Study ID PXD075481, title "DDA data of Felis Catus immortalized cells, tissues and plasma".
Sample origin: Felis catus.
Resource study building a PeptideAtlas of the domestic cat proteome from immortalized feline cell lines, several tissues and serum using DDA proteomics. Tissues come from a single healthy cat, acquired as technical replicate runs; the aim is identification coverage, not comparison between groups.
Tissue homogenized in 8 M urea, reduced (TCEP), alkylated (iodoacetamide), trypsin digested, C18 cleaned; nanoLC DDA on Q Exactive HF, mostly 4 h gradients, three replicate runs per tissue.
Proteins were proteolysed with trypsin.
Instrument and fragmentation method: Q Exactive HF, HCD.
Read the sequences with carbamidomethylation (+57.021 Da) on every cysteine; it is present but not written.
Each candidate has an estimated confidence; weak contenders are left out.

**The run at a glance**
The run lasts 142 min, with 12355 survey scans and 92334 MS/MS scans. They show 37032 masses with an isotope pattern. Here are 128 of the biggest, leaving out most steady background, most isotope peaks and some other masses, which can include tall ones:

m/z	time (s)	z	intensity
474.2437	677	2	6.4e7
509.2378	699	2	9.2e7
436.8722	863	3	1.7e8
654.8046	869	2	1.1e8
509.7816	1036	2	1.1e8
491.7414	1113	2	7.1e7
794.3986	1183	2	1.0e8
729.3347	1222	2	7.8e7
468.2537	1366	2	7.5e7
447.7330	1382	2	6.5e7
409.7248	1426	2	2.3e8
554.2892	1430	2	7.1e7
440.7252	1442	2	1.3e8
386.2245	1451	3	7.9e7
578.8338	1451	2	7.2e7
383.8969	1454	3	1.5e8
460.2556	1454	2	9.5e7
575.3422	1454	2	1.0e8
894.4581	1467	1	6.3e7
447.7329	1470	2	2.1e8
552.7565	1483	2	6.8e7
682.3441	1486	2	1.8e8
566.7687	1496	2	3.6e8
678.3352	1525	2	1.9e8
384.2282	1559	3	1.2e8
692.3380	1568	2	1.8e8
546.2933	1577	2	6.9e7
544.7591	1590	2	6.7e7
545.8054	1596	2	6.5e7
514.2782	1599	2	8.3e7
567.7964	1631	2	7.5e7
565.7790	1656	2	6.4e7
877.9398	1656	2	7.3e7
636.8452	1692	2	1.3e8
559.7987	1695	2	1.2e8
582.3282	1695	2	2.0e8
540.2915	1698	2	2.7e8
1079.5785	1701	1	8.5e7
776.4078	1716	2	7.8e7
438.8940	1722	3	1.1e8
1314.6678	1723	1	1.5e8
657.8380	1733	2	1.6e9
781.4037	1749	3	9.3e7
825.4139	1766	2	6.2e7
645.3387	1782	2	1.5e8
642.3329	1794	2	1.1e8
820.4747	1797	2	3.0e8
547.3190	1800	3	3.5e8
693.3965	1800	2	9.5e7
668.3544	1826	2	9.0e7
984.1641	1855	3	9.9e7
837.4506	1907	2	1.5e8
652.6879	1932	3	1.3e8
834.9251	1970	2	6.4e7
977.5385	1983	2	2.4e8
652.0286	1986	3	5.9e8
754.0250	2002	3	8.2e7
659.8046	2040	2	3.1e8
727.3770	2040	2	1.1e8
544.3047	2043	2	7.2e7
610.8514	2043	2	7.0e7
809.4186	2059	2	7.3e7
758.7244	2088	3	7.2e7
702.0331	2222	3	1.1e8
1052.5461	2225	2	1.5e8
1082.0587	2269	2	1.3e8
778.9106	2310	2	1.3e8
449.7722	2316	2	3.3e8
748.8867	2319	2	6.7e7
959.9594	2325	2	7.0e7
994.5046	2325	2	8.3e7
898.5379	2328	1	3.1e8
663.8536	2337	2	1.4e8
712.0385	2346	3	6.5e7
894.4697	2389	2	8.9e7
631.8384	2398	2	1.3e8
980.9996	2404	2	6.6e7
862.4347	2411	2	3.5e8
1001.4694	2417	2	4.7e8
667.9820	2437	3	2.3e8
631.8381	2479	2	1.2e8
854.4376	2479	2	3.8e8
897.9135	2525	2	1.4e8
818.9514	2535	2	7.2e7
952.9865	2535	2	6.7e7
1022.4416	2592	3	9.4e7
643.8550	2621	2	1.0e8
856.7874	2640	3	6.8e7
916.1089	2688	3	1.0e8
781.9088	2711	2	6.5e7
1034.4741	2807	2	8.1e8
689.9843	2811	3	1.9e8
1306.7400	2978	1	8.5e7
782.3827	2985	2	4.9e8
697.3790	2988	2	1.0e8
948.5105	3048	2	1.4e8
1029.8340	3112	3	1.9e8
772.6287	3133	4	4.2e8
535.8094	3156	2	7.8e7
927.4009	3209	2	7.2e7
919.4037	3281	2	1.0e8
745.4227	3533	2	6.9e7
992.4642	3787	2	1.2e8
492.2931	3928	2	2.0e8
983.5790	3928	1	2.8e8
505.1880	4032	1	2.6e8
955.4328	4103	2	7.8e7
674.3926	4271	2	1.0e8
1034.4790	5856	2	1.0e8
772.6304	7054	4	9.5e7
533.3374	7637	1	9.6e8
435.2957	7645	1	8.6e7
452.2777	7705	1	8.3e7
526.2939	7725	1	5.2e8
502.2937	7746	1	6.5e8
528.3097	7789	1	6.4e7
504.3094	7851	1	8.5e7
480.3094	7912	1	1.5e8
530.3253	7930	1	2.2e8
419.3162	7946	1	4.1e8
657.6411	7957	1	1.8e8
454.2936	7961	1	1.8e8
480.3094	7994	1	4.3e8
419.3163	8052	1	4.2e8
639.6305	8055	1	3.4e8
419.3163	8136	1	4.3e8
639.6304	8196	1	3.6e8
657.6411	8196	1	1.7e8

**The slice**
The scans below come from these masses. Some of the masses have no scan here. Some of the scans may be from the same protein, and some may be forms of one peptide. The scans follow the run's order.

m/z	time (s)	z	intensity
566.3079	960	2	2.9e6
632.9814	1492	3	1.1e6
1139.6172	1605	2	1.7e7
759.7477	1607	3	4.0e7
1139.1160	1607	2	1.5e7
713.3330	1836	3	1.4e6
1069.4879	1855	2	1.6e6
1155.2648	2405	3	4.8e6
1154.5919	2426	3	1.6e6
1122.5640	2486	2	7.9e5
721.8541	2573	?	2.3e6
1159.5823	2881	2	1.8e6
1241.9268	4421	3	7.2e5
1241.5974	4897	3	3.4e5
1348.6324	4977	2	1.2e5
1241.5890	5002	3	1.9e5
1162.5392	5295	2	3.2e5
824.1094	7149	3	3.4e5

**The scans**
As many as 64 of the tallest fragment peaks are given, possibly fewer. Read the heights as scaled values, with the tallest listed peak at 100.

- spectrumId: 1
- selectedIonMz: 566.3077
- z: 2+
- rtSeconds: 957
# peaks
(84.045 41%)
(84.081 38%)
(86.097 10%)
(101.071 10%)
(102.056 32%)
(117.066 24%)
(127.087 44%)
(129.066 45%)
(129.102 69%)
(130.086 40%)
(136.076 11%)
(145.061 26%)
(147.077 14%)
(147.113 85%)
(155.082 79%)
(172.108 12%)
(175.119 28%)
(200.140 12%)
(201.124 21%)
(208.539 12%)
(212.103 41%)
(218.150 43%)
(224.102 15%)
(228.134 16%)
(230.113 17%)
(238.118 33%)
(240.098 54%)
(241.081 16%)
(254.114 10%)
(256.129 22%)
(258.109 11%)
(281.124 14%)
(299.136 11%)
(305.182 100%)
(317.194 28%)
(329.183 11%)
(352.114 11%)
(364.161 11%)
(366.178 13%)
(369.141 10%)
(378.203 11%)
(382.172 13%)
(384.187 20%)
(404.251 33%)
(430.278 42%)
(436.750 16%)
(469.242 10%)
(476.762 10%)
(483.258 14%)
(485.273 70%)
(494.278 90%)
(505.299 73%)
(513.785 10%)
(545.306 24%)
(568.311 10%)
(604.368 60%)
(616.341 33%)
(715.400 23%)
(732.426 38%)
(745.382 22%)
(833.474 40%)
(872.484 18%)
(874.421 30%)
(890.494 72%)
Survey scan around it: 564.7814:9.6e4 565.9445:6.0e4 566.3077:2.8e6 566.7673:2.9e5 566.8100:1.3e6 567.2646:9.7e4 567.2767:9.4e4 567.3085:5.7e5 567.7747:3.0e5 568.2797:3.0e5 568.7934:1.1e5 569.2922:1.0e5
Matched peaks: 147.113 = y1+, 218.150 = y2+, 305.182 = y3+, 404.251 = y4+, 505.299 = y5+, 604.368 = y6+, 732.426 = y7+, 833.474 = y8+, 890.494 = y9+, 494.278 = y10++, 145.061 = b2+, 299.136 = b4+, 129.102 = y1-H2O+, 130.086 = y1-NH3+, 200.140 = y2-H2O+, 201.124 = y2-NH3+, 715.400 = y7-NH3+, 872.484 = y9-H2O+, 436.750 = y9-H2O++, 485.273 = y10-H2O++, 513.785 = y11-H2O++, 224.102 = b3-H2O+, 281.124 = b4-H2O+, 382.172 = b5-H2O+, 117.066 = a2+, 127.087 = internal-GP-CO, 155.082 = internal-GP, 212.103 = internal-GPG, 228.134 = internal-QV, 230.113 = internal-TQ, 238.118 = internal-PGT-H2O, 256.129 = internal-PGT, 329.183 = internal-TQV, 384.187 = internal-PGTQ, 483.258 = internal-PGTQV, 84.045 = immonium Q-NH3, 84.081 = immonium K-NH3, 101.071 = immonium Q
Call: SGPGTQVTVSAK
How sure: very strong
Protein: Ig-like domain-containing protein (SIRPA, A0ABI8ALJ4)

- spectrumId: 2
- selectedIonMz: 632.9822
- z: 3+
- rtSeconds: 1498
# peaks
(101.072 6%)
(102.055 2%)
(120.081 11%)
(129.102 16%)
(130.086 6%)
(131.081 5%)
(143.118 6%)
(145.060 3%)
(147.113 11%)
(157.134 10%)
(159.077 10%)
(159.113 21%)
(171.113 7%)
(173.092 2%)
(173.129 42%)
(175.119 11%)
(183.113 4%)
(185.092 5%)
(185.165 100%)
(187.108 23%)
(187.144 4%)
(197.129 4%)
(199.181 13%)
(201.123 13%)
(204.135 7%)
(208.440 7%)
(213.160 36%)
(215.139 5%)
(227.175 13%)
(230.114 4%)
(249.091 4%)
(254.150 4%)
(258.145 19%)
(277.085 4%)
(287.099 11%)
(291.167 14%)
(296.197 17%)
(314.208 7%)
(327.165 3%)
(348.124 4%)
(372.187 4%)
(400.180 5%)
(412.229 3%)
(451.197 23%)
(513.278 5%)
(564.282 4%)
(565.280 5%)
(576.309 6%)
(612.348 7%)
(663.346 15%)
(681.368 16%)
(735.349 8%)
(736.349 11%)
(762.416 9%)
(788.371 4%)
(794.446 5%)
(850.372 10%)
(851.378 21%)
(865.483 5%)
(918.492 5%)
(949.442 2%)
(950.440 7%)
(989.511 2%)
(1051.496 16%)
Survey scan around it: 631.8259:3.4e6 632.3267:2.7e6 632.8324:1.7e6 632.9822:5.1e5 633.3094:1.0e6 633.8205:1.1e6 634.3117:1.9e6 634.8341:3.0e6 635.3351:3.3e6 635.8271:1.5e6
Matched peaks: 175.119 = y1+, 576.309 = y6+, 663.346 = y7+, 762.416 = y8+, 918.492 = y10+, 159.077 = b2+, 230.114 = b3+, 400.180 = b5-H2O+, 131.081 = a2+
Call: SAATSGAGSTTSGVVSGSLGSR
How sure: strong
Protein: HECT-type E3 ubiquitin transferase (HUWE1, A0ABI7WBH8)
Likely interfering peptide: VITVDGNICSGK, charge 2, m/z 631.82; its peaks: 147.113 = y1+, 204.135 = y2+, 213.160 = b2+, 291.167 = y3+, 314.208 = b3+, 451.197 = y4+, 564.282 = y5+, 735.349 = y7+, 850.372 = y8+, 949.442 = y9+

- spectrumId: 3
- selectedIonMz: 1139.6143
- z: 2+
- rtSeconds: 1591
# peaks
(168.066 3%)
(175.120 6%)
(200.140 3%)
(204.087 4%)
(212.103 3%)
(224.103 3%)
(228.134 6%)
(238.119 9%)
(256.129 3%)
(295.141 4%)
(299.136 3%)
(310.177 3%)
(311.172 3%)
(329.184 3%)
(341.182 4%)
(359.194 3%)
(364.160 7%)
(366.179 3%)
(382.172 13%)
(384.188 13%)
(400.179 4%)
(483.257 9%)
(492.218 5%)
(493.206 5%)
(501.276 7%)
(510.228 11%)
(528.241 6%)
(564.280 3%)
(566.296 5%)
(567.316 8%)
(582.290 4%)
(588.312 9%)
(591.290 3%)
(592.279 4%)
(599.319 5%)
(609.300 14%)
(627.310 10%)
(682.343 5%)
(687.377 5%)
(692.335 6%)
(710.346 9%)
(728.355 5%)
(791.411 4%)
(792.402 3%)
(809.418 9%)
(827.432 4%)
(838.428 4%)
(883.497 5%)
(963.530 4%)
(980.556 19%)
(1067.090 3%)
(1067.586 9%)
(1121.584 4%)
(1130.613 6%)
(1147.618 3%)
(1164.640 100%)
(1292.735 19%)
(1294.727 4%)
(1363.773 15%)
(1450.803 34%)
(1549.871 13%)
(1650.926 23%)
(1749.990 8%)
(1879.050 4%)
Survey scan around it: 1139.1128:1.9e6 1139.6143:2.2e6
Matched peaks: 175.120 = y1+, 501.276 = y5+, 588.312 = y6+, 687.377 = y7+, 883.497 = y9+, 980.556 = y10+, 1067.586 = y11+, 1164.640 = y12+, 1292.735 = y13+, 1363.773 = y14+, 1450.803 = y15+, 1549.871 = y16+, 1650.926 = y17+, 1749.990 = y18+, 1067.090 = y22++, 299.136 = b4+, 528.241 = b6+, 627.310 = b7+, 728.355 = b8+, 827.432 = b9+, 963.530 = y10-NH3+, 1147.618 = y12-NH3+, 224.103 = b3-H2O+, 382.172 = b5-H2O+, 510.228 = b6-H2O+, 609.300 = b7-H2O+, 710.346 = b8-H2O+, 809.418 = b9-H2O+, 599.319 = a7+, 1130.613 = parent-NH3++, 200.140 = internal-AK, 212.103 = internal-GPG, 228.134 = internal-QV, 238.119 = internal-PGT-H2O, 256.129 = internal-PGT, 311.172 = internal-TQV-H2O, 329.184 = internal-TQV, 341.182 = internal-VSGP, 359.194 = internal-TVSA, 384.188 = internal-PGTQ, 483.257 = internal-PGTQV
Call: SGPGTQVTVSAKPSPPVVSGPTAR with an M+1 precursor
How sure: very strong
Protein: Ig-like domain-containing protein (SIRPA, A0ABI8ALJ4)

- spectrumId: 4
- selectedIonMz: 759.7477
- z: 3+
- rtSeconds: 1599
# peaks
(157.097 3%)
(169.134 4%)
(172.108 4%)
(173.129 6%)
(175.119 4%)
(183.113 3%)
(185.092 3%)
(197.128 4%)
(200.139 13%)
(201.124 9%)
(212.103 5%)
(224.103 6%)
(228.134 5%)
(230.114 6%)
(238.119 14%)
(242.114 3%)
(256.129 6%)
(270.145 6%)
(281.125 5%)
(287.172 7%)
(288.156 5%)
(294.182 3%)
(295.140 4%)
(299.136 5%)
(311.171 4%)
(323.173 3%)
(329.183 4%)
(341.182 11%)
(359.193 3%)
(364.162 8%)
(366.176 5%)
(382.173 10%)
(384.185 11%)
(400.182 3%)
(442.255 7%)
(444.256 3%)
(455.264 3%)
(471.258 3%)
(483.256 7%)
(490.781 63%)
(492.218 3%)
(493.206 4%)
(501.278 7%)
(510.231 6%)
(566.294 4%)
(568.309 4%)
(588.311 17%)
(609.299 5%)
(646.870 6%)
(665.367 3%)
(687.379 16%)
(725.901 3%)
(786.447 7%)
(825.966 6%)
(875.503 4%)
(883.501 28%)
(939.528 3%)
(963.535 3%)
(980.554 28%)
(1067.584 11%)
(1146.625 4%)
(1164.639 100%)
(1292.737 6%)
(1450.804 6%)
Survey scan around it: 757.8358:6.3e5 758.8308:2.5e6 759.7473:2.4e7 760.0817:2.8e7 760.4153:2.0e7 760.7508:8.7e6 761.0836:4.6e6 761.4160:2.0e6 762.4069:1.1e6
Against scan 1, this peptide measures about 1145.62 Da heavier. Recurring here: that scan's b4+. Moved by the same mass: scan 1's y1+ to 1292.737 (y13+ here), y3+ to 1450.804 (y15+ here).
Matched peaks: 175.119 = y1+, 444.256 = y4+, 501.278 = y5+, 588.311 = y6+, 687.379 = y7+, 786.447 = y8+, 883.501 = y9+, 442.255 = y9++, 980.554 = y10+, 490.781 = y10++, 1067.584 = y11+, 1164.639 = y12+, 1292.737 = y13+, 646.870 = y13++, 1450.804 = y15+, 725.901 = y15++, 825.966 = y17++, 875.503 = y18++, 939.528 = y19++, 242.114 = b3+, 299.136 = b4+, 400.182 = b5+, 963.535 = y10-NH3+, 1146.625 = y12-H2O+, 224.103 = b3-H2O+, 281.125 = b4-H2O+, 382.173 = b5-H2O+, 510.231 = b6-H2O+, 609.299 = b7-H2O+, 157.097 = internal-PS-CO, 169.134 = internal-PV-CO, 173.129 = internal-VT-CO, 183.113 = internal-VT-H2O, 185.092 = internal-PS, 197.128 = internal-PV, 200.139 = internal-AK, 201.124 = internal-VT, 212.103 = internal-GPG, 228.134 = internal-QV, 230.114 = internal-TQ, 238.119 = internal-PGT-H2O, 256.129 = internal-PGT, 270.145 = internal-PTA, 287.172 = internal-SAK, 288.156 = internal-TVS, 294.182 = internal-PPV, 311.171 = internal-TQV-H2O, 329.183 = internal-TQV, 341.182 = internal-VSGP, 359.193 = internal-TVSA, 384.185 = internal-PGTQ, 483.256 = internal-PGTQV
Call: SGPGTQVTVSAKPSPPVVSGPTAR
How sure: very strong
Protein: Ig-like domain-containing protein (SIRPA, A0ABI8ALJ4)

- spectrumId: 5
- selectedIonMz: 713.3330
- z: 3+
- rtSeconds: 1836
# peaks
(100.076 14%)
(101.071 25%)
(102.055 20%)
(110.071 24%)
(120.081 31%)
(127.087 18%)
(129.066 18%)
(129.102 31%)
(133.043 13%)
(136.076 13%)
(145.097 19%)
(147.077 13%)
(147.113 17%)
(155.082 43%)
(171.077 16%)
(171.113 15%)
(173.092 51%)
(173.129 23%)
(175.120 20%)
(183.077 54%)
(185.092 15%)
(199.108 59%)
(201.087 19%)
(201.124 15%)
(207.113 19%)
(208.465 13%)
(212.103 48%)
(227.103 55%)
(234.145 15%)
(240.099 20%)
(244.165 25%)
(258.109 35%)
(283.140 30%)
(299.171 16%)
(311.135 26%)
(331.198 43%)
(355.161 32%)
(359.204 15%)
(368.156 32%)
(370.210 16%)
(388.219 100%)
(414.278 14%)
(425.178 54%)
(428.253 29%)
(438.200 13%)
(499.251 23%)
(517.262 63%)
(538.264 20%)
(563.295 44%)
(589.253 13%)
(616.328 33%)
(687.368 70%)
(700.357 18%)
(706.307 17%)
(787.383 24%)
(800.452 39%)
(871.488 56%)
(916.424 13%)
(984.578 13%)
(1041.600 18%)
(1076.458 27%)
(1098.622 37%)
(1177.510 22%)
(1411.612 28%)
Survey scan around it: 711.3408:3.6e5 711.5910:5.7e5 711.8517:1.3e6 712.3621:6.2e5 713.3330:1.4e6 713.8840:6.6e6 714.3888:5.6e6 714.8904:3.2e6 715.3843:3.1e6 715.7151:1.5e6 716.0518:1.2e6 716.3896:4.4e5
Matched peaks: 175.120 = y1+, 359.204 = y3+, 563.295 = y5+, 700.357 = y6+, 787.383 = y7+, 916.424 = y8+, 1076.458 = y9+, 1177.510 = y10+, 589.253 = y10++, 1411.612 = y12+, 706.307 = y12++, 173.092 = b2+, 155.082 = b2-H2O+, 145.097 = a2+, 355.161 = internal-PEQ, 101.071 = immonium Q, 102.055 = immonium E, 110.071 = immonium H, 120.081 = immonium F, 133.043 = immonium C(cam)
Call: ATPEQTVSFTCESHGFSPR
How sure: very strong
Protein: Ig-like domain-containing protein (SIRPA, A0ABI8ALJ4)

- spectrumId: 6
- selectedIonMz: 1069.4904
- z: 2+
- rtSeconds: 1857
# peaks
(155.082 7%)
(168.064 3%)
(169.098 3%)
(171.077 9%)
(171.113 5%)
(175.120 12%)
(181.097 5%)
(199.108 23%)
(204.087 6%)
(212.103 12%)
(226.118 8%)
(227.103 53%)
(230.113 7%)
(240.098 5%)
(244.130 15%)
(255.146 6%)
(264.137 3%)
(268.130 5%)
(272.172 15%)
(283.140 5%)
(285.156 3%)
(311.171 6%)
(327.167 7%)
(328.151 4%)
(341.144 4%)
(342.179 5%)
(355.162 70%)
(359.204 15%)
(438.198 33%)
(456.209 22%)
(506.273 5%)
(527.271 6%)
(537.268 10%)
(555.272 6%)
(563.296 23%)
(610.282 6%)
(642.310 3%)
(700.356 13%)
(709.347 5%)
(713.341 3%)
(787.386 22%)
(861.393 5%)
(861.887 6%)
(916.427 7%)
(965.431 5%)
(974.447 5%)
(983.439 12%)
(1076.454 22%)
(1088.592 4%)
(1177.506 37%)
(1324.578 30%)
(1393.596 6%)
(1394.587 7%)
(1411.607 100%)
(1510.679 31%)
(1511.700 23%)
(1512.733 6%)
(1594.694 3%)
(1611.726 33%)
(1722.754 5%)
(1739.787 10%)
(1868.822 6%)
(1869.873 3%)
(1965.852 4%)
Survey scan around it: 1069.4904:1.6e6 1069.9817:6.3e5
Same neutral mass as scan 5, in a different charge state and at about the same time. The peaks in common include scan 5's y3+, y5+, y6+, y7+, y8+, y9+, y10+ and y12+.
Matched peaks: 175.120 = y1+, 272.172 = y2+, 359.204 = y3+, 506.273 = y4+, 563.296 = y5+, 700.356 = y6+, 787.386 = y7+, 916.427 = y8+, 1076.454 = y9+, 1177.506 = y10+, 1324.578 = y11+, 1411.607 = y12+, 1510.679 = y13+, 1611.726 = y14+, 1739.787 = y15+, 1868.822 = y16+, 983.439 = y17++, 255.146 = y2-NH3+, 342.179 = y3-NH3+, 1393.596 = y12-H2O+, 1394.587 = y12-NH3+, 1594.694 = y14-NH3+, 1722.754 = y15-NH3+, 861.393 = y15-H2O++, 861.887 = y15-NH3++, 974.447 = y17-H2O++, 155.082 = b2-H2O+, 610.282 = b6-H2O+, 709.347 = b7-H2O+, 171.113 = internal-TP-CO, 181.097 = internal-TP-H2O, 199.108 = internal-TP, 212.103 = internal-QT-H2O, 227.103 = internal-PE, 230.113 = internal-QT, 328.151 = internal-TPE, 355.162 = internal-PEQ, 456.209 = internal-TPEQ, 642.310 = internal-PEQTVS
Call: ATPEQTVSFTCESHGFSPR
How sure: very strong
Protein: Ig-like domain-containing protein (SIRPA, A0ABI8ALJ4)

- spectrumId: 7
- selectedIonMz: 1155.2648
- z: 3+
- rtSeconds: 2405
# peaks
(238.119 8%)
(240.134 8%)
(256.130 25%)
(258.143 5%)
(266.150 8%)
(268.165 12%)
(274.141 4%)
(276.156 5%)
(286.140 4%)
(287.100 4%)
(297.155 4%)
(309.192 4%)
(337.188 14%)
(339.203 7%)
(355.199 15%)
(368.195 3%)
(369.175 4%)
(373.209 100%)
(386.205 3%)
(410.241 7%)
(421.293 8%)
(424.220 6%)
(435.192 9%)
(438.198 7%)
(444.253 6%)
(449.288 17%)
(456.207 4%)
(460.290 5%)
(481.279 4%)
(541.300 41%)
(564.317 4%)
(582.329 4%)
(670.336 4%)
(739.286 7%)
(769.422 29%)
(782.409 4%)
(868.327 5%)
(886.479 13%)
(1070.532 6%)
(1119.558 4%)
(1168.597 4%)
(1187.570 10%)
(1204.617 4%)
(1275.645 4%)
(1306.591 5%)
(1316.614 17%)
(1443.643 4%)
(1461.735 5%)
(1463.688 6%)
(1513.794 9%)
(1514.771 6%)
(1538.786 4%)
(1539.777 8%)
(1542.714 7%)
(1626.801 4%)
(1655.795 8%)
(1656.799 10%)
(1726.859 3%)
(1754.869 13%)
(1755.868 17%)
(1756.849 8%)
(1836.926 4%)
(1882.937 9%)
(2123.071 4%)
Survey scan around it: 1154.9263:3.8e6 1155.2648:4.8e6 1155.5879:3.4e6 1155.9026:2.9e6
Matched peaks: 276.156 = y3+, 373.209 = y4+, 541.300 = y6+, 670.336 = y7+, 449.288 = b4+, 886.479 = b8+, 1187.570 = b11+, 1316.614 = b12+, 1542.714 = b14+, 1655.795 = b15+, 1754.869 = b16+, 1882.937 = b17+, 1070.532 = b19++, 1168.597 = b21++, 258.143 = y3-H2O+, 355.199 = y4-H2O+, 421.293 = a4+, 1726.859 = a16+, 238.119 = internal-PAS-H2O, 240.134 = internal-APA, 256.130 = internal-PAS, 266.150 = internal-PAP, 268.165 = internal-PVA, 337.188 = internal-PAPA, 339.203 = internal-PVAA, 368.195 = internal-QKE-H2O, 369.175 = internal-AEPA, 386.205 = internal-QKE, 410.241 = internal-PVAAA, 424.220 = internal-PAPAS, 438.198 = internal-PPQD, 481.279 = internal-PVAAAA, 1656.799 = b15+ isotope, 1755.868 = b16+ isotope
Call: VLVHPPQDGEDEPELVQKEPVAAAATAEPAPASV with an M+2 precursor
How sure: strong
Other candidates: VLVHPPQDGEDEPELVQ(+0.98)KEPVAAAATAEPAPASV with an M+1 precursor (very weak)
Deamidation and a 13C precursor both add about 1 Da.
Protein: ATP-dependent Clp protease proteolytic subunit (CLPP, A0ABI8ASE6)

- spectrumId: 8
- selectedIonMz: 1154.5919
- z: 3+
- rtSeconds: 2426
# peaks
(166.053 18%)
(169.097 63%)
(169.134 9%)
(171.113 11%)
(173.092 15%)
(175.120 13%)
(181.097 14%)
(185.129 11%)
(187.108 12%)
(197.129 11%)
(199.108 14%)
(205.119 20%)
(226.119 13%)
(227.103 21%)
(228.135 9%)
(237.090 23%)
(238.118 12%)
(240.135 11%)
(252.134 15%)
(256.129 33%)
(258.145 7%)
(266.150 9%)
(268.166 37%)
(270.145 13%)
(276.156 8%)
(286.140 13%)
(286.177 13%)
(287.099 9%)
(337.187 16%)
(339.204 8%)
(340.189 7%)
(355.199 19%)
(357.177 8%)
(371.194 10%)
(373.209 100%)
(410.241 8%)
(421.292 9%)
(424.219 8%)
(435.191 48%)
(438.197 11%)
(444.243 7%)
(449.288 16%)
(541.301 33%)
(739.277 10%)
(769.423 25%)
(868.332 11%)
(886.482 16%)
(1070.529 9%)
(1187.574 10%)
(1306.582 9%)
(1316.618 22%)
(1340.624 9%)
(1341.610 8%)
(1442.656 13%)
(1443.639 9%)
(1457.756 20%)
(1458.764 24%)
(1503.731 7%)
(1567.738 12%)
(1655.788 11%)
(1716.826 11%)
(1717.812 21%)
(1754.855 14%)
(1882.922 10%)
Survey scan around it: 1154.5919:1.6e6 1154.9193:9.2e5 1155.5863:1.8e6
Matched peaks: 205.119 = y2+, 276.156 = y3+, 373.209 = y4+, 444.243 = y5+, 541.301 = y6+, 449.288 = b4+, 886.482 = b8+, 1187.574 = b11+, 1316.618 = b12+, 1655.788 = b15+, 1754.855 = b16+, 1882.922 = b17+, 1070.529 = b19++, 187.108 = y2-H2O+, 258.145 = y3-H2O+, 355.199 = y4-H2O+, 421.292 = a4+, 238.118 = internal-PAS-H2O, 240.135 = internal-APA, 256.129 = internal-PAS, 266.150 = internal-PAP, 268.166 = internal-PVA, 337.187 = internal-PAPA, 339.204 = internal-PVAA, 340.189 = internal-PEL, 410.241 = internal-PVAAA, 424.219 = internal-PAPAS, 438.197 = internal-PPQD
Call: VLVHPPQDGEDEPELVQKEPVAAAATAEPAPASV
How sure: strong
Protein: ATP-dependent Clp protease proteolytic subunit (CLPP, A0ABI8ASE6)

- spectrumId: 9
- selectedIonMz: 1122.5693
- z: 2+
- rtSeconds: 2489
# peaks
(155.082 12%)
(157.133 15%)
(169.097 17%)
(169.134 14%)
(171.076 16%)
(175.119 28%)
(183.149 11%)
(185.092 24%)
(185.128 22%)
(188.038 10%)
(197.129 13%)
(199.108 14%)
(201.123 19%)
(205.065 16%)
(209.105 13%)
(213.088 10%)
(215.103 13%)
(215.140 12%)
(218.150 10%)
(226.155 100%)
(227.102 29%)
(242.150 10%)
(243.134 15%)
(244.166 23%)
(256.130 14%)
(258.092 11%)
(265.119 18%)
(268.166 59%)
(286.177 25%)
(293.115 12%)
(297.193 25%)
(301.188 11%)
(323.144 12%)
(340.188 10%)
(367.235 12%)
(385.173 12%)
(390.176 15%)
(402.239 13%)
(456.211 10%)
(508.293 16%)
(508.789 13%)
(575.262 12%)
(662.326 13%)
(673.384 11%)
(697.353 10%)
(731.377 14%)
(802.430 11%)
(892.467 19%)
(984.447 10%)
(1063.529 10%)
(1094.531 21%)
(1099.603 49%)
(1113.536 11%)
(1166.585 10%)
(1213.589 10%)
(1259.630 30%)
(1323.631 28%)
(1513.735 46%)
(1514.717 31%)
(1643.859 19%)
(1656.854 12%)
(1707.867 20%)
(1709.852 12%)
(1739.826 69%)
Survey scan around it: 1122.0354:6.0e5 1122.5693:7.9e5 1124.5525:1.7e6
Matched peaks: 175.119 = y1+, 1166.585 = y10+, 1513.735 = y13+, 1739.826 = y15+, 731.377 = b7+, 1113.536 = parent-H2O++
Call: (-17.03)-QPAPKPEPSYSEYASVQVQR
How sure: strong
Protein: Ig-like domain-containing protein (SIRPA, A0ABI8ALJ4)

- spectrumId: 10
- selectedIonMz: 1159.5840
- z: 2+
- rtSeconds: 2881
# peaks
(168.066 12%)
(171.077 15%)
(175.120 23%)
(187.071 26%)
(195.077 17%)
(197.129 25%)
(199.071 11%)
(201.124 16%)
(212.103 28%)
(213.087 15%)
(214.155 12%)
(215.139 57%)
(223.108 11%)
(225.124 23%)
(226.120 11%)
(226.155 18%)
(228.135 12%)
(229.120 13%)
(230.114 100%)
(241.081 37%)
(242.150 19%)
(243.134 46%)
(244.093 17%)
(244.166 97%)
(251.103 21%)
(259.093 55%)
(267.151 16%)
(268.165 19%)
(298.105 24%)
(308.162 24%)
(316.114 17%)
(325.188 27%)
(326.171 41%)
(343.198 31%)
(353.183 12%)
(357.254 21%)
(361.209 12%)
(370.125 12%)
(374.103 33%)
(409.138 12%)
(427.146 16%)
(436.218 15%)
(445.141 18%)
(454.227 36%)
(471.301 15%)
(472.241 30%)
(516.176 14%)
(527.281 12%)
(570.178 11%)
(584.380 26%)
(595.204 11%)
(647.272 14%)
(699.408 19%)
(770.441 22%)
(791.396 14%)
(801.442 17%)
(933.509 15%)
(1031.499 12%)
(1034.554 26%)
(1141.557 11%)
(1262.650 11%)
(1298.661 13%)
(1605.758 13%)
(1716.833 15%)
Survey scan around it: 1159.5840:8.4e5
Matched peaks: 244.166 = y2+, 357.254 = y3+, 471.301 = y4+, 584.380 = y5+, 699.408 = y6+, 770.441 = y7+, 933.509 = y8+, 1034.554 = y9+, 1262.650 = y11+, 1605.758 = y14+, 243.134 = b2+, 472.241 = b4+, 226.155 = y2-H2O+, 1716.833 = y15-NH3+, 225.124 = b2-H2O+, 326.171 = b3-H2O+, 454.227 = b4-H2O+, 215.139 = a2+, 325.188 = internal-NLP, 343.198 = internal-ITQ
Call: EITQIQDNNDITYADLNLPK
How sure: very strong
Protein: Ig-like domain-containing protein (SIRPA, A0ABI8ALJ4)

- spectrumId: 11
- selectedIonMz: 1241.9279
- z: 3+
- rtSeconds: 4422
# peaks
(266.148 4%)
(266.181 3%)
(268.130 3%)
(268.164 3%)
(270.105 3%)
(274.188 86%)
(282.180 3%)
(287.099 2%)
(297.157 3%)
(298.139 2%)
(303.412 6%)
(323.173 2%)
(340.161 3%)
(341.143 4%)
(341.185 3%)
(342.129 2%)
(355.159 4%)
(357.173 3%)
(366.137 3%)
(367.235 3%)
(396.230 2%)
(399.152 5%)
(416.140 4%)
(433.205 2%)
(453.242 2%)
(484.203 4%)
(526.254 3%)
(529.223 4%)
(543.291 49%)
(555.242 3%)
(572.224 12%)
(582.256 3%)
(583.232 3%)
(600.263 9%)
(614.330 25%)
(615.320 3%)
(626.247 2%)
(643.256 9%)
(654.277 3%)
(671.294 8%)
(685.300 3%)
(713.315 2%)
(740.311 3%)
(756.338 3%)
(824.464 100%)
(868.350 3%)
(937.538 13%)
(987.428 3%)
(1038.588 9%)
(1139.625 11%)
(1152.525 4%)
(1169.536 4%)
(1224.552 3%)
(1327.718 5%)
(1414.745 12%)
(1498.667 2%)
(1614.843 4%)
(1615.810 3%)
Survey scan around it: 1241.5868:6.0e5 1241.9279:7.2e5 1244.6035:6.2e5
Matched peaks: 274.188 = y2+, 543.291 = y5+, 614.330 = y6+, 824.464 = y8+, 937.538 = y9+, 1038.588 = y10+, 1139.625 = y11+, 1327.718 = y13+, 1414.745 = y14+, 1614.843 = y16+, 287.099 = b3+, 416.140 = b4+, 529.223 = b5+, 600.263 = b6+, 671.294 = b7+, 987.428 = b10+, 526.254 = y5-NH3+, 582.256 = b6-H2O+, 583.232 = b6-NH3+, 654.277 = b7-NH3+, 740.311 = b8-H2O+, 1169.536 = b12-H2O+, 270.105 = internal-PGD, 282.180 = internal-PLA, 341.143 = internal-APGD, 342.129 = internal-DPE, 357.173 = internal-NEL, 399.152 = internal-DPEG
Call: N(+0.98)GNELAASQTTVDPEGDSASYSISSTTTLPLAPGDVR with an M+1 precursor
How sure: moderate
Other candidates: NGN(+0.98)ELAASQTTVDPEGDSASYSISSTTTLPLAPGDVR with an M+1 precursor (very weak)
Protein: Ig-like domain-containing protein (SIRPA, A0ABI8ALJ4)

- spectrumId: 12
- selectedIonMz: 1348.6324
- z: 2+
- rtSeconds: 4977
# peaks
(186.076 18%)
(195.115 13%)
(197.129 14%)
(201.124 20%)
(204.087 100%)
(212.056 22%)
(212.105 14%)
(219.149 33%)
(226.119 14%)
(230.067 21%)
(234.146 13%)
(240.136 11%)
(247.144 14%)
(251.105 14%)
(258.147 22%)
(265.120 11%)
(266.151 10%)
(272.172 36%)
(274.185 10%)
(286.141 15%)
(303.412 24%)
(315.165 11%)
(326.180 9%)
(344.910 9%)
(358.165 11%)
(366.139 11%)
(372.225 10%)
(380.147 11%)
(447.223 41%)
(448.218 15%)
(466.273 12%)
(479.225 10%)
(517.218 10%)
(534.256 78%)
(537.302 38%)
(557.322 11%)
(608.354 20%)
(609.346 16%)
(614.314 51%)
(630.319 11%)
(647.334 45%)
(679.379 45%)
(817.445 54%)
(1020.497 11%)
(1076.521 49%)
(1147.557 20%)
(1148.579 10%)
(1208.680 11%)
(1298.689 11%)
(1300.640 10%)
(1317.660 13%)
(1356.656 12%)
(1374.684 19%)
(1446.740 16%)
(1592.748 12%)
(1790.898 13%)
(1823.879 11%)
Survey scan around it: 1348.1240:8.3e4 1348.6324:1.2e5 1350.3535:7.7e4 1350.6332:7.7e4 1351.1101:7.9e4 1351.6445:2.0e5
Matched peaks: no assignments
Call: unknown

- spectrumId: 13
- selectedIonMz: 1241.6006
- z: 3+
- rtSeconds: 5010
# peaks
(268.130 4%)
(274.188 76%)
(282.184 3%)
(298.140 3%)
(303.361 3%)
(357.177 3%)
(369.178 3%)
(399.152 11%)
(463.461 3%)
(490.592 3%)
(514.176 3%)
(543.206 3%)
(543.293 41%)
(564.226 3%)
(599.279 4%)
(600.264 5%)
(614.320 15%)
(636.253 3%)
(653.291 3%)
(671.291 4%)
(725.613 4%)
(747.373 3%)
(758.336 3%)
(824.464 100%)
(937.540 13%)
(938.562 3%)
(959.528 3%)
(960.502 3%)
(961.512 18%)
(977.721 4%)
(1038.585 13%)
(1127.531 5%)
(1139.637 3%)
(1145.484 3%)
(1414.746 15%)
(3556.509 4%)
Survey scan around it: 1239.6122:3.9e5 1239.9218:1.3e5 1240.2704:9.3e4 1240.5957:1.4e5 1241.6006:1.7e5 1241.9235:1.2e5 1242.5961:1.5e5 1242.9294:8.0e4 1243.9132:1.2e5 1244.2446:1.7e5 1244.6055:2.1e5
Matched peaks: 274.188 = y2+, 543.293 = y5+, 614.320 = y6+, 824.464 = y8+, 937.540 = y9+, 1038.585 = y10+, 1139.637 = y11+, 1414.746 = y14+, 600.264 = b6+, 671.291 = b7+, 758.336 = b8+, 653.291 = b7-H2O+, 357.177 = internal-NEL, 369.178 = internal-PGDV, 399.152 = internal-DPEG
Call: N(+0.98)GNELAASQTTVDPEGDSASYSISSTTTLPLAPGDVR
How sure: moderate
Other candidates: NGN(+0.98)ELAASQTTVDPEGDSASYSISSTTTLPLAPGDVR (very weak)
The site of the modification is ambiguous.
Protein: Ig-like domain-containing protein (SIRPA, A0ABI8ALJ4)

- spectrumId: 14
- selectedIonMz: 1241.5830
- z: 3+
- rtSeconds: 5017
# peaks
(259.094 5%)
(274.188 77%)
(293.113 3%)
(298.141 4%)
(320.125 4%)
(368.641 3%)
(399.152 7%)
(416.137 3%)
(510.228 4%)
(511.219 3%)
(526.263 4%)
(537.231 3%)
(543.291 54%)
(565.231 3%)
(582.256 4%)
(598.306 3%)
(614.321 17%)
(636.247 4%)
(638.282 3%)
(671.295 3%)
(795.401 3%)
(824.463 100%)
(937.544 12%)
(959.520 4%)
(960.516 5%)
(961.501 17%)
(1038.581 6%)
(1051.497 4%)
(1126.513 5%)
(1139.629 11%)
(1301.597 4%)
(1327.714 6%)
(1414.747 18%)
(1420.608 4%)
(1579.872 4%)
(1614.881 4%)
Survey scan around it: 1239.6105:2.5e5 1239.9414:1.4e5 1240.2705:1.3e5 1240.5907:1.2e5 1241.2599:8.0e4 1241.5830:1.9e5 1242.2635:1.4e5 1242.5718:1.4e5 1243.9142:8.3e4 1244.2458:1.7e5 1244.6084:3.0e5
Matched peaks: 274.188 = y2+, 543.291 = y5+, 614.321 = y6+, 824.463 = y8+, 937.544 = y9+, 1038.581 = y10+, 1139.629 = y11+, 1327.714 = y13+, 1414.747 = y14+, 1614.881 = y16+, 416.137 = b4+, 671.295 = b7+, 526.263 = y5-NH3+, 511.219 = b5-H2O+, 582.256 = b6-H2O+, 399.152 = internal-DPEG
Call: N(+0.98)GNELAASQTTVDPEGDSASYSISSTTTLPLAPGDVR
How sure: moderate
Other candidates: NGN(+0.98)ELAASQTTVDPEGDSASYSISSTTTLPLAPGDVR (very weak); NGNELAASQTTVDPEGDSASYSISSTTTLPLAPGDVR with an M+1 precursor (very weak)
Deamidation and a 13C precursor both add about 1 Da.
Protein: Ig-like domain-containing protein (SIRPA, A0ABI8ALJ4)

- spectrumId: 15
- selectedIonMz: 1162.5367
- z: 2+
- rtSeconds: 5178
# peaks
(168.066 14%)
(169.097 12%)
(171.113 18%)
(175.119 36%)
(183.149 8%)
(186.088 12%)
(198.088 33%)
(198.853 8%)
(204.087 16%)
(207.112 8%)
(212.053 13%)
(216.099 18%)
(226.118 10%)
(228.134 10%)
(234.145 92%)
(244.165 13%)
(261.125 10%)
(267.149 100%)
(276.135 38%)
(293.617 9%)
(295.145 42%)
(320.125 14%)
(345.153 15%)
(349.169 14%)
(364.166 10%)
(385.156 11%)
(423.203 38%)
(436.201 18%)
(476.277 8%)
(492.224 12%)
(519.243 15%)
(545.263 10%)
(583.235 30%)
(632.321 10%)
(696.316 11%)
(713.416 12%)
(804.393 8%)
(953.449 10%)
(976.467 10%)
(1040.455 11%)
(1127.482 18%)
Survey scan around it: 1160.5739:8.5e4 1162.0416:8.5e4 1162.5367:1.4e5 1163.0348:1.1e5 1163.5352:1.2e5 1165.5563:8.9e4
Matched peaks: no assignments
Call: unidentified

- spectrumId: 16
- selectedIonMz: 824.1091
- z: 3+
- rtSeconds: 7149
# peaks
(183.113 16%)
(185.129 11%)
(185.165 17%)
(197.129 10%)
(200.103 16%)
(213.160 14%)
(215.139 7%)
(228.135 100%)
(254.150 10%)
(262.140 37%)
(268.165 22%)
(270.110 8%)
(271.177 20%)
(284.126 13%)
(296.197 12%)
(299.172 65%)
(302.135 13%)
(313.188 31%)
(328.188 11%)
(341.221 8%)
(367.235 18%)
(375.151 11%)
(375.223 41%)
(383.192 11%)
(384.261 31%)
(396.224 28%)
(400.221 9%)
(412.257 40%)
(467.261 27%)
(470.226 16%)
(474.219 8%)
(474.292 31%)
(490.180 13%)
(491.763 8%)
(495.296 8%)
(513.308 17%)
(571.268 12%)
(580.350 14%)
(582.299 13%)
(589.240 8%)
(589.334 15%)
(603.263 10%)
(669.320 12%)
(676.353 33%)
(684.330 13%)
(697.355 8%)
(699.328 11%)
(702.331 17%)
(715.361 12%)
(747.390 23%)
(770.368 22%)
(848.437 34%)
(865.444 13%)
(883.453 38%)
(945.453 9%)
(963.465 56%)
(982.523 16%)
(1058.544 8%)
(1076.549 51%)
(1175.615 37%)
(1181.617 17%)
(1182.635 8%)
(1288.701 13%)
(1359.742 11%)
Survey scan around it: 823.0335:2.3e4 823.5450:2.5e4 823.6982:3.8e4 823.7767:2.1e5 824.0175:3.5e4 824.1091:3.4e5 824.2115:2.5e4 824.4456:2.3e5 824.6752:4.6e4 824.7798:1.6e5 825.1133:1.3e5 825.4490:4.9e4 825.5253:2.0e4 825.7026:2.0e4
Matched peaks: no assignments
Call: unknown
Some peaks fit a peptide that may have been co-isolated: GVAALTSDPAVQAIVLDTASDVLDK, charge 3, m/z 823.77; its peaks: 228.135 = b3+, 262.140 = y2+, 299.172 = b4+, 375.223 = y3+, 412.257 = b5+, 474.292 = y4+, 676.353 = y6+, 715.361 = b8+, 747.390 = y7+, 848.437 = y8+, 883.453 = b10+, 963.465 = y9+, 982.523 = b11+, 1076.549 = y10+, 1175.615 = y11+, 1181.617 = b13+, 1288.701 = y12+, 1359.742 = y13+

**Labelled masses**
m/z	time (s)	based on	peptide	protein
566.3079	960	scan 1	SGPGTQVTVSAK	SIRPA
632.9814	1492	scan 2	SAATSGAGSTTSGVVSGSLGSR	HUWE1
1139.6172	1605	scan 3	SGPGTQVTVSAKPSPPVVSGPTAR with an M+1 precursor	SIRPA
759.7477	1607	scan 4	SGPGTQVTVSAKPSPPVVSGPTAR	SIRPA
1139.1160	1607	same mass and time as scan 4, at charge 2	SGPGTQVTVSAKPSPPVVSGPTAR	SIRPA
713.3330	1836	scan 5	ATPEQTVSFTCESHGFSPR	SIRPA
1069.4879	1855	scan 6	ATPEQTVSFTCESHGFSPR	SIRPA
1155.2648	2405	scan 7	VLVHPPQDGEDEPELVQKEPVAAAATAEPAPASV with an M+2 precursor	CLPP
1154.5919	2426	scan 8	VLVHPPQDGEDEPELVQKEPVAAAATAEPAPASV	CLPP
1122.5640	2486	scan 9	(-17.03)-QPAPKPEPSYSEYASVQVQR	SIRPA
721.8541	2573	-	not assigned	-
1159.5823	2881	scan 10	EITQIQDNNDITYADLNLPK	SIRPA
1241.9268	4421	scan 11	N(+0.98)GNELAASQTTVDPEGDSASYSISSTTTLPLAPGDVR with an M+1 precursor (uncertain)	SIRPA
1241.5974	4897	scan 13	N(+0.98)GNELAASQTTVDPEGDSASYSISSTTTLPLAPGDVR (site uncertain)	SIRPA
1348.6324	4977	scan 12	not assigned	-
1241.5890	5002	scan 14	N(+0.98)GNELAASQTTVDPEGDSASYSISSTTTLPLAPGDVR (uncertain)	SIRPA
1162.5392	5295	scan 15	not assigned	-
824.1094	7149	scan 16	not assigned	-

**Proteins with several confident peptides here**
- Scans 1, 3, 4, 5, 6, 9, 10, 11, 13 and 14: 6 peptides of Ig-like domain-containing protein (SIRPA, A0ABI8ALJ4). These scans cover residues 136-178, 187-223, 426-445 and 493-512 of its 513 residues.